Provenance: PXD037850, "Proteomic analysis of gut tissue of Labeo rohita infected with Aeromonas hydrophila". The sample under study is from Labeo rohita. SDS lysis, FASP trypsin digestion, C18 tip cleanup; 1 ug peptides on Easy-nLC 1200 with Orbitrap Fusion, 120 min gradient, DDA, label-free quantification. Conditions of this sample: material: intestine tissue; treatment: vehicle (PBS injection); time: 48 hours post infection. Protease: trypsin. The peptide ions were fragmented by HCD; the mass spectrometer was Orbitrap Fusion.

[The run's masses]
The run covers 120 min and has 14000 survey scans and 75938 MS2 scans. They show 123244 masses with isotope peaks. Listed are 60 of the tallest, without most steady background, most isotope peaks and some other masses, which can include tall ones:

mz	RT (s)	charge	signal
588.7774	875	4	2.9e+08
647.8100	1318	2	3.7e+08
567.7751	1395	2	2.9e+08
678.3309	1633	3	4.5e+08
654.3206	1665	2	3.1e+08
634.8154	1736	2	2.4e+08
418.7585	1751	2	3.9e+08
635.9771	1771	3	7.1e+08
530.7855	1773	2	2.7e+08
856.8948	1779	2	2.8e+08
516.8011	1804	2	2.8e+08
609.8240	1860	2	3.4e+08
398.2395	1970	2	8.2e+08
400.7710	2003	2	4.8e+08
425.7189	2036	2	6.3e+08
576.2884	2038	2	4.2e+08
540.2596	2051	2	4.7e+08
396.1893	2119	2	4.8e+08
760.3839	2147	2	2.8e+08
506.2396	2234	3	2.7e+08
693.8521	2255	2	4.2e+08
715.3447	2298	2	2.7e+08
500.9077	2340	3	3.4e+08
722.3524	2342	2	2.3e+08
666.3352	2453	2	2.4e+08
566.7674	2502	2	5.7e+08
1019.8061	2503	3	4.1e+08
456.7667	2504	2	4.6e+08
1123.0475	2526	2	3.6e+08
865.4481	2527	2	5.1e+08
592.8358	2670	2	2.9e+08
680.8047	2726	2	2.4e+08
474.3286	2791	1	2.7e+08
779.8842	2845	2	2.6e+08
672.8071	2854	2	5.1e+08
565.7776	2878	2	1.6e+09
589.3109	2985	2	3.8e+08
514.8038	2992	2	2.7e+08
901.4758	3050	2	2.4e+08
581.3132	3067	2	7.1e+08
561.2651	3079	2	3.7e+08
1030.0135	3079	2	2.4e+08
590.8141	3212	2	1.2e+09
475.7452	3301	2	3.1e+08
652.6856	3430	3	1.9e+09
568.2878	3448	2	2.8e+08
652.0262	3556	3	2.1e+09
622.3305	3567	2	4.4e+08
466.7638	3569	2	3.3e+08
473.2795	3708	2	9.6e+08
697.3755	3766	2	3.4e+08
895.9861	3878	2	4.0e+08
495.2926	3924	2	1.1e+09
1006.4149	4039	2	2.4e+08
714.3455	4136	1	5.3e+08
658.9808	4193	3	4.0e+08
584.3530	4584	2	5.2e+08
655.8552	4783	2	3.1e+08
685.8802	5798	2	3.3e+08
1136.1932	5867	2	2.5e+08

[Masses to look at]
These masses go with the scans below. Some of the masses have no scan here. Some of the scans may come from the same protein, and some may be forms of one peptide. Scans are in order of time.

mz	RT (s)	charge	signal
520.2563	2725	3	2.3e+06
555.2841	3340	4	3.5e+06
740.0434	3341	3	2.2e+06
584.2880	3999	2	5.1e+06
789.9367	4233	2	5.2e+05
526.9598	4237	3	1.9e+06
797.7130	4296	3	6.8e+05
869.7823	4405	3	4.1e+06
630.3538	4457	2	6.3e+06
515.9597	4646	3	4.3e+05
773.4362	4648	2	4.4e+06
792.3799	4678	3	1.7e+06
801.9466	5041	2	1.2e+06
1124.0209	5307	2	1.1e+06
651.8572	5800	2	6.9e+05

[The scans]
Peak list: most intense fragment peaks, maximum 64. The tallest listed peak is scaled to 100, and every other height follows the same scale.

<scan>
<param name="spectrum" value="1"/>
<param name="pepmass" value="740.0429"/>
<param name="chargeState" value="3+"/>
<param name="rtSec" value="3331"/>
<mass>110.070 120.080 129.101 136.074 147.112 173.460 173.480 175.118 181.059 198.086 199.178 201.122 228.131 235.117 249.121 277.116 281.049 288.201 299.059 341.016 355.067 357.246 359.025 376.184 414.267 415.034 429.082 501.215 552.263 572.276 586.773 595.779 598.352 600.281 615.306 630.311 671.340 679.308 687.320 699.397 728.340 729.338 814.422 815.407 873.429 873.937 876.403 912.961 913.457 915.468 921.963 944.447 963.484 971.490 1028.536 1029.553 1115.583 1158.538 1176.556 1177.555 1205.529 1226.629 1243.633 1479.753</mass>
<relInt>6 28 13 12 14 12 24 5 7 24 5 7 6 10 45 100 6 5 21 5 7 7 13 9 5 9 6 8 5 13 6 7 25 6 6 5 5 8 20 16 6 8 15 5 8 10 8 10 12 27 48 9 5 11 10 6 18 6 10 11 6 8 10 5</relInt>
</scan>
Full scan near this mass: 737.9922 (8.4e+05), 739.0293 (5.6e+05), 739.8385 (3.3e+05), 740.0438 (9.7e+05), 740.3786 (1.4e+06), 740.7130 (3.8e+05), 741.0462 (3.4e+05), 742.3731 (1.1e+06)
Hits:
  FEVPHEHVQSLTDTPSGPLK, 99%
From: alpha-glucosidase (ROHU_027176, A0A498MAV4)
Peak assignments: [(277.12, "b2"), (921.96, "y17^2+"), (249.12, "a2"), (120.08, "immonium F"), (915.47, "y9"), (598.35, "y6"), (1115.58, "y11"), (699.40, "y7"), (814.42, "y8"), (147.11, "y1"), (129.10, "y1-H2O"), (913.46, "y17-NH3^2+"), (971.49, "y18^2+"), (873.94, "y16^2+ 13C"), (235.12, "int PH"), (1243.63, "y12"), (912.96, "y17-H2O^2+"), (376.18, "b3"), (501.22, "int PHEH"), (876.40, "b7"), (873.43, "y16^2+"), (1226.63, "y12-NH3"), (357.25, "y3"), (201.12, "int SL"), (595.78, "b10^2+"), (110.07, "immonium H"), (228.13, "int VQ"), (586.77, "b10-H2O^2+"), (728.34, "int PHEHVQ"), (600.28, "int PHEHV"), (1479.75, "y14"), (414.27, "y4"), (552.26, "b9^2+")]

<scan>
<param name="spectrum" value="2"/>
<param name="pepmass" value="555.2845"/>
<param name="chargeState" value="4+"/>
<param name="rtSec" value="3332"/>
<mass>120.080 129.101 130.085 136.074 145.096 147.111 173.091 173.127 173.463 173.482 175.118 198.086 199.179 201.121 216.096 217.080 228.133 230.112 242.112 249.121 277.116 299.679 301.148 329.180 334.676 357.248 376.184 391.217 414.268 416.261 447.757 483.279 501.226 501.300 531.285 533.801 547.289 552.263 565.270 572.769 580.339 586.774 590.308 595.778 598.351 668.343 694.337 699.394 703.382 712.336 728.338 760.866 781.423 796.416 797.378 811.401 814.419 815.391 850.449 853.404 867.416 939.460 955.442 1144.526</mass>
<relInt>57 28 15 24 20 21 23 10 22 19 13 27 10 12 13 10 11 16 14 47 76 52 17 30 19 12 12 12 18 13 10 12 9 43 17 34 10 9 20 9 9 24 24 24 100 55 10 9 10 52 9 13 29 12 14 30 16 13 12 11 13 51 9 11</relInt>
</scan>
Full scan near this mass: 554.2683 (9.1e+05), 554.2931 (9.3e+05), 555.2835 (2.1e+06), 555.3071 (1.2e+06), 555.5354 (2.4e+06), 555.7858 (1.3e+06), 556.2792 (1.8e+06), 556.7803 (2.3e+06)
The same neutral mass as scan 1, in a different charge state and at about the same time. Recurring here: scan 1's b9^2+, b10^2+, y1, y3, y4, y6, y7 and y8.
Hits:
  FEVPHEHVQSLTDTPSGPLK, 99%
From: alpha-glucosidase (ROHU_027176, A0A498MAV4)
Peak assignments: [(598.35, "y6"), (277.12, "b2"), (120.08, "immonium F"), (299.68, "y6^2+"), (249.12, "a2"), (501.30, "y5"), (329.18, "int QSL"), (129.10, "y1-H2O"), (198.09, "int QS-H2O"), (595.78, "b10^2+"), (586.77, "b10-H2O^2+"), (147.11, "y1"), (414.27, "y4"), (814.42, "y8"), (130.09, "y1-NH3"), (242.11, "int PSG"), (216.10, "int QS"), (376.18, "b3"), (796.42, "y8-H2O"), (357.25, "y3"), (201.12, "int SL"), (228.13, "int VQ"), (217.08, "int TD"), (694.34, "b12-NH3^2+"), (173.13, "int SL-CO"), (552.26, "b9^2+"), (699.39, "y7"), (580.34, "y6-H2O"), (728.34, "int PHEHVQ")]

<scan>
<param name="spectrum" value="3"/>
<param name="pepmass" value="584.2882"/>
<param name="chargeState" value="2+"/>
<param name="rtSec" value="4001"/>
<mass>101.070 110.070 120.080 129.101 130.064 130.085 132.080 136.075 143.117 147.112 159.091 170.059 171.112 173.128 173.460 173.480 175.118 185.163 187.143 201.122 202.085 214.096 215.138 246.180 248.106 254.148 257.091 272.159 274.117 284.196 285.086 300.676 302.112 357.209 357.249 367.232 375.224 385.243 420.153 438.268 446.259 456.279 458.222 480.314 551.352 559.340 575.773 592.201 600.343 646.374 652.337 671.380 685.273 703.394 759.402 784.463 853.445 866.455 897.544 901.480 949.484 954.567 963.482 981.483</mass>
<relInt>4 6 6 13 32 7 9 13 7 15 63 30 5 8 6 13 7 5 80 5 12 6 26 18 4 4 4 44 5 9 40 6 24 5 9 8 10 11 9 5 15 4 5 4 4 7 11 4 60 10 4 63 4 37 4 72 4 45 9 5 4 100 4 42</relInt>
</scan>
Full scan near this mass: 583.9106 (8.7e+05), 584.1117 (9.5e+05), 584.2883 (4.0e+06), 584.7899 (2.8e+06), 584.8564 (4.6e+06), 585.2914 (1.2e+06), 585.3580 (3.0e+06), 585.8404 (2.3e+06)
Hits:
  WDYGSLAEVK, 99%
From: alpha-glucosidase (ROHU_027176, A0A498MAV4)
Peak assignments: [(159.09, "immonium W"), (866.46, "y8"), (981.48, "y9"), (703.39, "y7"), (302.11, "b2"), (246.18, "y2"), (446.26, "y4"), (147.11, "y1"), (136.08, "immonium Y"), (129.10, "y1-H2O"), (575.77, "prec-NH3^2+"), (646.37, "y6"), (375.22, "y3"), (559.34, "y5"), (130.09, "y1-NH3"), (357.21, "y3-H2O"), (274.12, "a2")]
Probable co-eluting peptide: TLGLLAPQSLR, charge 2, m/z 584.86; its peaks: y1 175.12, b2 215.14, b3 272.16, b4 385.24, y5 600.34, y6 671.38, y7 784.46, y8 897.54, y9 954.57

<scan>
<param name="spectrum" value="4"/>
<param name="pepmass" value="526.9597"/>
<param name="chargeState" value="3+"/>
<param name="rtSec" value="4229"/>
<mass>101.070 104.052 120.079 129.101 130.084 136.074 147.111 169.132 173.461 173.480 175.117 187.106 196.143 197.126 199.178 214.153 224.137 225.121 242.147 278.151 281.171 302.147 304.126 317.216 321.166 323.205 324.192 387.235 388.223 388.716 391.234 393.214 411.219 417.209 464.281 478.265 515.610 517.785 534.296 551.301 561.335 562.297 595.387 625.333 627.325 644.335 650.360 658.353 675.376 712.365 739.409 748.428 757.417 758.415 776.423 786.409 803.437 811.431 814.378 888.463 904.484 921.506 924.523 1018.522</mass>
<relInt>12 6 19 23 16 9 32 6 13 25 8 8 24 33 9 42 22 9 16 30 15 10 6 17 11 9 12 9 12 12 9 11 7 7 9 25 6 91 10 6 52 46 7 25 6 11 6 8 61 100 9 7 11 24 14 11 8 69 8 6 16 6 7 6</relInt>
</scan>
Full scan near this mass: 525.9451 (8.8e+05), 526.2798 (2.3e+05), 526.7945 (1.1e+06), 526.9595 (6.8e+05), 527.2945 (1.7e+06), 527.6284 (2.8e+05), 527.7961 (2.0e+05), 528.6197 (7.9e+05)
Hits:
  YRLELTQNPFGLK, 99%
From: alpha-glucosidase (ROHU_027176, A0A498MAV4)
Peak assignments: [(675.38, "b5"), (561.34, "y5"), (562.30, "b4"), (147.11, "y1"), (758.42, "b6-H2O"), (129.10, "y1-H2O"), (120.08, "immonium F"), (317.22, "y3"), (904.48, "b7"), (130.08, "y1-NH3"), (281.17, "y5^2+"), (776.42, "b6"), (388.72, "b6^2+"), (101.07, "immonium Q"), (786.41, "y7-NH3"), (534.30, "a4"), (302.15, "int PFG"), (136.07, "immonium Y"), (464.28, "y4"), (803.44, "y7"), (658.35, "b5-NH3"), (748.43, "a6"), (1018.52, "b8")]

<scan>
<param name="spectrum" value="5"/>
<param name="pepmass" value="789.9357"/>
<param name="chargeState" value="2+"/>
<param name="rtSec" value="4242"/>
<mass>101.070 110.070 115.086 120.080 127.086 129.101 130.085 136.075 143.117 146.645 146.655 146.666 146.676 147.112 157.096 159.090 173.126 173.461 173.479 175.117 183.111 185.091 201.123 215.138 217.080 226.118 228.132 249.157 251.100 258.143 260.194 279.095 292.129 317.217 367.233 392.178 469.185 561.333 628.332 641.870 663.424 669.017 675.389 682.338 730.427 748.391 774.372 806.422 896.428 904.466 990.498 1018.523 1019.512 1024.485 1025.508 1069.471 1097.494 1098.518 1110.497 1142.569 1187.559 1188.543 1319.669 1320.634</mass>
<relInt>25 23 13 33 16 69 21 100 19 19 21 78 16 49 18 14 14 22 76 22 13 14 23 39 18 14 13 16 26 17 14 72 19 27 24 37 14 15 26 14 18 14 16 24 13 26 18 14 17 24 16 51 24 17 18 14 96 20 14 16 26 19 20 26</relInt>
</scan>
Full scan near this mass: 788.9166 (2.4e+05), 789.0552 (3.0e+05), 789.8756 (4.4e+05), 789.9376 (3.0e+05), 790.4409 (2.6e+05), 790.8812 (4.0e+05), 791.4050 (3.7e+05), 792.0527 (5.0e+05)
Same neutral mass as scan 4, at another charge and at about the same time. The peaks in common include scan 4's b5, b7, b8, y1, y3 and y5.
Hits:
  YRLELTQNPFGLK, 90%
From: alpha-glucosidase (ROHU_027176, A0A498MAV4)
Peak assignments: [(136.08, "immonium Y"), (129.10, "y1-H2O"), (1018.52, "b8"), (147.11, "y1"), (120.08, "immonium F"), (317.22, "y3"), (101.07, "immonium Q"), (904.47, "b7"), (130.09, "y1-NH3"), (1319.67, "b11"), (675.39, "b5"), (561.33, "y5"), (260.19, "y2")]

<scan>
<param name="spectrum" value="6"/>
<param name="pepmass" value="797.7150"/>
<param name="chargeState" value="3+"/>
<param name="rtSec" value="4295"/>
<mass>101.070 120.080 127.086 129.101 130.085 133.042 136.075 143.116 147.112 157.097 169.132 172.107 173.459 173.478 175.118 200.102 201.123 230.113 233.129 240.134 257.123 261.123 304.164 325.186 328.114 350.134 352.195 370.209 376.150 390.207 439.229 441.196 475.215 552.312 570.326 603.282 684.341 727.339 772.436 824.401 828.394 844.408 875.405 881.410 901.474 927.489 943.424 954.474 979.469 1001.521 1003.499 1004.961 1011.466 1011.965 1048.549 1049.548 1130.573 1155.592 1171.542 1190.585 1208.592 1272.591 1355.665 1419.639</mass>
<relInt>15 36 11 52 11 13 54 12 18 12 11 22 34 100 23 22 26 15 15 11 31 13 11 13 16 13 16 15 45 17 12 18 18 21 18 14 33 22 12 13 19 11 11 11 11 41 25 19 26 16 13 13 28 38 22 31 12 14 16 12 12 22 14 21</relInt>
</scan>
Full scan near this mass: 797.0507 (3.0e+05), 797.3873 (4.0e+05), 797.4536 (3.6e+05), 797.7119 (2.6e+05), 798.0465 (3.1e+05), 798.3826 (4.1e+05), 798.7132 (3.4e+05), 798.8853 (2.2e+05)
Hits:
  QAGLPYDVQFTDIDYM[+15.9949]ENKK, 99%
From: alpha-glucosidase (ROHU_027176, A0A498MAV4)
Peak assignments: [(136.08, "immonium Y"), (129.10, "y1-H2O"), (376.15, "int PYD"), (1011.97, "y16^2+ 13C"), (120.08, "immonium F"), (257.12, "b3"), (1011.47, "y16^2+"), (979.47, "y16-CH4SO^2+"), (943.42, "y7"), (200.10, "b2"), (1272.59, "y10"), (172.11, "a2"), (727.34, "b7-H2O"), (1419.64, "y11"), (828.39, "y6"), (954.47, "b9-H2O"), (147.11, "y1"), (352.20, "b4-H2O"), (1171.54, "y9"), (101.07, "a1"), (370.21, "b4"), (603.28, "int PYDVQ"), (881.41, "y14^2+"), (130.09, "y1-NH3"), (844.41, "b8")]

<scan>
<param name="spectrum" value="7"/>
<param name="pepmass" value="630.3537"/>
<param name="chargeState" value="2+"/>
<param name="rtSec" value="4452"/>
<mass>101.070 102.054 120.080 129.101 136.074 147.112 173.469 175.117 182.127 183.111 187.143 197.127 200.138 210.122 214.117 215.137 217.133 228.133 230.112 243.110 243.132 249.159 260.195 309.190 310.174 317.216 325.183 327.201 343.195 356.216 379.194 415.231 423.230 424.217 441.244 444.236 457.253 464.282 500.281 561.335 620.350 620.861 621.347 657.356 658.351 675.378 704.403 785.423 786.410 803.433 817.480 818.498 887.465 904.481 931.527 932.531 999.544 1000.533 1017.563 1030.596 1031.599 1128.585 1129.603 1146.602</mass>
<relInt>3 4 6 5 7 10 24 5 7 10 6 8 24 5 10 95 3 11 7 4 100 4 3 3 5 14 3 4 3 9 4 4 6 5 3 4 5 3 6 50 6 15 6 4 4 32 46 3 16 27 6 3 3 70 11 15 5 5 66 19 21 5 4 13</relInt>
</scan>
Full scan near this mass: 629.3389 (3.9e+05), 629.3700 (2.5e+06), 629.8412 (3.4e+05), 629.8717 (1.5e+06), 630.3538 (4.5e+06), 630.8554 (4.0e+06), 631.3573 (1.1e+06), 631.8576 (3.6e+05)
Compared with scan 5, this peptide measures about 319.16 Da lighter. Shared peaks include scan 5's y1, y2, y3 and y5. Shifted by that mass: that scan's b5 to 356.22 (b3 here).
Hits:
  LELTQNPFGLK, 99%
From: alpha-glucosidase (ROHU_027176, A0A498MAV4)
Peak assignments: [(243.13, "b2"), (215.14, "a2"), (904.48, "y8"), (1017.56, "y9"), (561.34, "y5"), (675.38, "y6"), (803.43, "y7"), (786.41, "y7-NH3"), (317.22, "y3"), (1146.60, "y10"), (147.11, "y1"), (356.22, "b3"), (230.11, "int TQ"), (621.35, "prec-H2O^2+"), (120.08, "immonium F"), (500.28, "y9-H2O^2+"), (129.10, "y1-H2O"), (1000.53, "y9-NH3"), (658.35, "y6-NH3"), (102.05, "immonium E"), (415.23, "int PFGL"), (444.24, "y8-NH3^2+"), (343.20, "int LTQ"), (464.28, "y4"), (325.18, "int LTQ-H2O"), (101.07, "immonium Q"), (260.20, "y2")]
Probable co-eluting peptide: QVVNIPSFVVR, charge 2, m/z 629.37; its peaks: y1 175.12, b2 228.13, b3 327.20, b4 441.24, y6 704.40, y8 931.53, y9 1030.60

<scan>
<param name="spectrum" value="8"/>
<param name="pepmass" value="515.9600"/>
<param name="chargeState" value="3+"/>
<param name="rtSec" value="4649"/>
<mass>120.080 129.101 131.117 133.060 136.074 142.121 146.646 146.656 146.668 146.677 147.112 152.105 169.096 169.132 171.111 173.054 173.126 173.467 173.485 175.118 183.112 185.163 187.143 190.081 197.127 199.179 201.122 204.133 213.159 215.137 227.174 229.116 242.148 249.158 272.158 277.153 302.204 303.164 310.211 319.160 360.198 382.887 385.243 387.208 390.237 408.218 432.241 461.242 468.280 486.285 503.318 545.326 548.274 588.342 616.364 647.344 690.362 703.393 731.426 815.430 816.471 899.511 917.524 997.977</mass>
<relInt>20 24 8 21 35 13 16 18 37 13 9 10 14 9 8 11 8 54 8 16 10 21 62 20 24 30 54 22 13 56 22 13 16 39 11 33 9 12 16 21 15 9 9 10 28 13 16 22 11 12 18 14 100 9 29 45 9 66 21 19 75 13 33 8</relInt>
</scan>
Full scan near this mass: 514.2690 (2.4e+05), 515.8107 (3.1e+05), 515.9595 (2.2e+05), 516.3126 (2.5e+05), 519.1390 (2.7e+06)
Hits:
  YIIILDPAVSTGQR, 99%
From: alpha-glucosidase (ROHU_027176, A0A498MAV4)
Peak assignments: [(548.27, "y5"), (647.34, "y6"), (249.16, "a2"), (136.07, "immonium Y"), (277.15, "b2"), (390.24, "b3"), (461.24, "y4"), (731.43, "b6"), (815.43, "y8"), (503.32, "b4"), (175.12, "y1"), (360.20, "y3"), (899.51, "b8"), (408.22, "y8^2+")]
Probable co-eluting peptide: LTLSALIDGK, charge 2, m/z 515.81; its peaks: y1 147.11, y2 204.13, b2 215.14, y3 319.16, y4 432.24, b5 486.29, y5 545.33, y6 616.36, y7 703.39, y8 816.47, y9 917.52

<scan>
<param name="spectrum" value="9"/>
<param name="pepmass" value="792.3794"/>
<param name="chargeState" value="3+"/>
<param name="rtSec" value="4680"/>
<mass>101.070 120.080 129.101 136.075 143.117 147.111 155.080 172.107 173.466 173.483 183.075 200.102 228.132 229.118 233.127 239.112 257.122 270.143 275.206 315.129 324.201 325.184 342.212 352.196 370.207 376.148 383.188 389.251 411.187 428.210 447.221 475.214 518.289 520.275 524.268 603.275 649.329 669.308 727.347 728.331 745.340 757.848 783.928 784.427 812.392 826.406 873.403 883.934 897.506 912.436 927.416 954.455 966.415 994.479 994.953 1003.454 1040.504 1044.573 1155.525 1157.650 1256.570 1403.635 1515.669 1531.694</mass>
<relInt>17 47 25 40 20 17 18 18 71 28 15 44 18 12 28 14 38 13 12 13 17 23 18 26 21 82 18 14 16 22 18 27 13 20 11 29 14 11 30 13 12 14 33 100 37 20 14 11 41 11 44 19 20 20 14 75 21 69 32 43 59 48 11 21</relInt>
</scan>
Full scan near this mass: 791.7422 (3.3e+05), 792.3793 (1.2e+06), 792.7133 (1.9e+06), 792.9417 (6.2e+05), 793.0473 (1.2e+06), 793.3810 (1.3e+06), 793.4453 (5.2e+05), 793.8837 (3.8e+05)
Against scan 6, this peptide measures about 16.01 Da lighter. Shared peaks include that scan's b2, b3, b4 and y1. Moved by the same mass: that scan's y6 to 812.39, y7 to 927.42, y9 to 1155.53, y10 to 1256.57, y11 to 1403.64.
Hits:
  QAGLPYDVQFTDIDYMENKK, 99%
From: alpha-glucosidase (ROHU_027176, A0A498MAV4)
Peak assignments: [(376.15, "int PYD"), (1003.45, "y16^2+"), (1256.57, "y10"), (1403.64, "y11"), (120.08, "immonium F"), (927.42, "y7"), (200.10, "b2"), (136.08, "immonium Y"), (257.12, "b3"), (812.39, "y6"), (1155.53, "y9"), (603.28, "int PYDVQ"), (475.21, "int PYDV"), (352.20, "b4-H2O"), (129.10, "y1-H2O"), (1531.69, "y12"), (370.21, "b4"), (1040.50, "y8"), (826.41, "b8-H2O"), (954.46, "b9-H2O"), (342.21, "a4"), (228.13, "int VQ"), (172.11, "a2"), (101.07, "a1"), (147.11, "y1"), (183.08, "b2-NH3"), (994.95, "y16-NH3^2+"), (873.40, "y14^2+"), (389.25, "y3"), (649.33, "y5"), (239.11, "b3-H2O"), (757.85, "y12-NH3^2+"), (518.29, "y4"), (745.34, "b7"), (275.21, "y2"), (229.12, "int DI")]

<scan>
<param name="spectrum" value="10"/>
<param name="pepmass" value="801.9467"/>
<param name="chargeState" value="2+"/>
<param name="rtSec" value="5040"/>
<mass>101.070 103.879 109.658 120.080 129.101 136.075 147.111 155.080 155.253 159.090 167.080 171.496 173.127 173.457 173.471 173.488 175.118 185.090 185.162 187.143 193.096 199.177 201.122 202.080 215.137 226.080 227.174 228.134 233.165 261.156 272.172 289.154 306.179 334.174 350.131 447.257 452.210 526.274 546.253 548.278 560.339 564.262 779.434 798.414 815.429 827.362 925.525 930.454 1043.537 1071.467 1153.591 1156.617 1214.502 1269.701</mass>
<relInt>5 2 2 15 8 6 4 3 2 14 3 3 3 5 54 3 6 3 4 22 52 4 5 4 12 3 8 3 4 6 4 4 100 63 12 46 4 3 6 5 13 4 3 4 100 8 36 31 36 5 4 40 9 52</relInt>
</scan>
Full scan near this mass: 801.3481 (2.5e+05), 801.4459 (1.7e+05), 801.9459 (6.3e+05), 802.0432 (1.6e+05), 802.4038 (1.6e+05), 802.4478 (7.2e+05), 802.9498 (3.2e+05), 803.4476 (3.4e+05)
Relative to scan 8, the neutral mass is about 57.02 Da heavier. Shared peaks include scan 8's y1, y5 and y8. Shifted by that mass: that scan's b2 to 334.17, b3 to 447.26, b4 to 560.34.
Hits:
  [+57.0215]-YIIILDPAVSTGQR, 70%
From: alpha-glucosidase (ROHU_027176, A0A498MAV4), if the peptide is right
Peak assignments: [(306.18, "a2"), (815.43, "y8"), (334.17, "b2"), (193.10, "a1"), (1269.70, "y12"), (447.26, "b3"), (1156.62, "y11"), (1043.54, "y10"), (930.45, "y9"), (560.34, "b4"), (227.17, "int II"), (136.08, "immonium Y"), (175.12, "y1"), (548.28, "y5"), (101.07, "immonium Q"), (199.18, "int II-CO")]

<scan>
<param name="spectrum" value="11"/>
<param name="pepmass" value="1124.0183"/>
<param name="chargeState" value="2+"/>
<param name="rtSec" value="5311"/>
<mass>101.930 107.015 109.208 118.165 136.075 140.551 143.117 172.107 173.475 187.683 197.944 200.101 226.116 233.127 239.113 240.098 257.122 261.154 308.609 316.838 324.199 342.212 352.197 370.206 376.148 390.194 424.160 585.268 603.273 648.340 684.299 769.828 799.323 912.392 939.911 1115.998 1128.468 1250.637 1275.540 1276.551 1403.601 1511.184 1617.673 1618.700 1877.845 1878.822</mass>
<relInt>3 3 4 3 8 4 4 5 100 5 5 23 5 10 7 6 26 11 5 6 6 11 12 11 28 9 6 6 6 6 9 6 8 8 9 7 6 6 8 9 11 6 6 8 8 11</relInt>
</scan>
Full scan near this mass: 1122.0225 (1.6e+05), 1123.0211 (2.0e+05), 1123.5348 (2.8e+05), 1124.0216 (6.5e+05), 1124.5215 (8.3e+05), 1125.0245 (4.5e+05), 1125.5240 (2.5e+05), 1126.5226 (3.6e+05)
Against scan 9, this peptide measures about 128.09 Da lighter. Recurring here: that scan's b2, b3 and b4. Shifted by that mass: that scan's y3 to 261.15 (y2 here), y4 to 390.19 (y3 here), y6 to 684.30 (y5 here), y7 to 799.32 (y6 here), y10 to 1128.47 (y9 here).
Hits:
  QAGLPYDVQFTDIDYMENK, 99%
From: alpha-glucosidase (ROHU_027176, A0A498MAV4)
Peak assignments: [(376.15, "int PYD"), (257.12, "b3"), (200.10, "b2"), (352.20, "b4-H2O"), (342.21, "a4"), (1403.60, "y11"), (261.15, "y2"), (370.21, "b4"), (684.30, "y5"), (390.19, "y3"), (1276.55, "y10 13C"), (799.32, "y6"), (1275.54, "y10"), (136.08, "immonium Y"), (239.11, "b3-H2O"), (1128.47, "y9"), (240.10, "b3-NH3"), (603.27, "int PYDVQ"), (172.11, "a2")]

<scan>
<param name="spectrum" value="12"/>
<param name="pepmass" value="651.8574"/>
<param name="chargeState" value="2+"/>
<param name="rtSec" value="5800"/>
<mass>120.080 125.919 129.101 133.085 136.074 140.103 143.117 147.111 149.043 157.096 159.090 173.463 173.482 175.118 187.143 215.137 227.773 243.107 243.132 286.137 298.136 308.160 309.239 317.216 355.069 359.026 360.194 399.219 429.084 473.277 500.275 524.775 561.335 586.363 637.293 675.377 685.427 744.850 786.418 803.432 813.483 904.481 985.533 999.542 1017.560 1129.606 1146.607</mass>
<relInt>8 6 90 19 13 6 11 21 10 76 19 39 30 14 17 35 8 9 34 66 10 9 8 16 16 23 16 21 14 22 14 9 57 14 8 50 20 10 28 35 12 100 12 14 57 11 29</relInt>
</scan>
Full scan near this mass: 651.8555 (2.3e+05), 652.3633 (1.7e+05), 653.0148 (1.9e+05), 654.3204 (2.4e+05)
Relative to scan 7, the neutral mass is about 43.01 Da heavier. Shared peaks include scan 7's y1, y3, y5, y6, y7, y8, y9 and y10. Moved by the same mass: scan 7's b2 to 286.14, b3 to 399.22.
Hits:
  [+43.0058]-LELTQNPFGLK, 85%
From: alpha-glucosidase (ROHU_027176, A0A498MAV4)
Peak assignments: [(904.48, "y8"), (129.10, "a1"), (157.10, "b1"), (286.14, "b2"), (561.34, "y5"), (1017.56, "y9"), (675.38, "y6"), (215.14, "int LT"), (803.43, "y7"), (243.13, "int EL"), (1146.61, "y10"), (399.22, "b3"), (147.11, "y1"), (187.14, "int LT-CO"), (317.22, "y3"), (243.11, "int QN"), (120.08, "immonium F")]

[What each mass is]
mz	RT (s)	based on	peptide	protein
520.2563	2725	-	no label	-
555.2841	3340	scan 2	FEVPHEHVQSLTDTPSGPLK	alpha-glucosidase (A0A498MAV4)
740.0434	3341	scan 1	FEVPHEHVQSLTDTPSGPLK	alpha-glucosidase (A0A498MAV4)
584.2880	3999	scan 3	WDYGSLAEVK	alpha-glucosidase (A0A498MAV4)
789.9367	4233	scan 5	YRLELTQNPFGLK	alpha-glucosidase (A0A498MAV4)
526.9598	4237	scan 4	YRLELTQNPFGLK	alpha-glucosidase (A0A498MAV4)
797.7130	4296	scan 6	QAGLPYDVQFTDIDYM[+15.9949]ENKK	alpha-glucosidase (A0A498MAV4)
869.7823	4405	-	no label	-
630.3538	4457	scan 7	LELTQNPFGLK	alpha-glucosidase (A0A498MAV4)
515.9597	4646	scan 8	YIIILDPAVSTGQR	alpha-glucosidase (A0A498MAV4)
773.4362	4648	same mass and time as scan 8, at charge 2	YIIILDPAVSTGQR	alpha-glucosidase (A0A498MAV4)
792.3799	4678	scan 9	QAGLPYDVQFTDIDYMENKK	alpha-glucosidase (A0A498MAV4)
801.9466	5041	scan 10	[+57.0215]-YIIILDPAVSTGQR (uncertain)	alpha-glucosidase (A0A498MAV4), if the peptide is right
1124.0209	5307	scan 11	QAGLPYDVQFTDIDYMENK	alpha-glucosidase (A0A498MAV4)
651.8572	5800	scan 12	[+43.0058]-LELTQNPFGLK	alpha-glucosidase (A0A498MAV4)

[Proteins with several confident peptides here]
- Scans 1, 2, 3, 4, 5, 6, 7, 8, 9, 11 and 12: 7 peptides of alpha-glucosidase (ROHU_027176, A0A498MAV4). These scans cover residues 157-189, 347-356, 364-383 and 409-422 of its 1794 residues. Scan 10 may belong here too.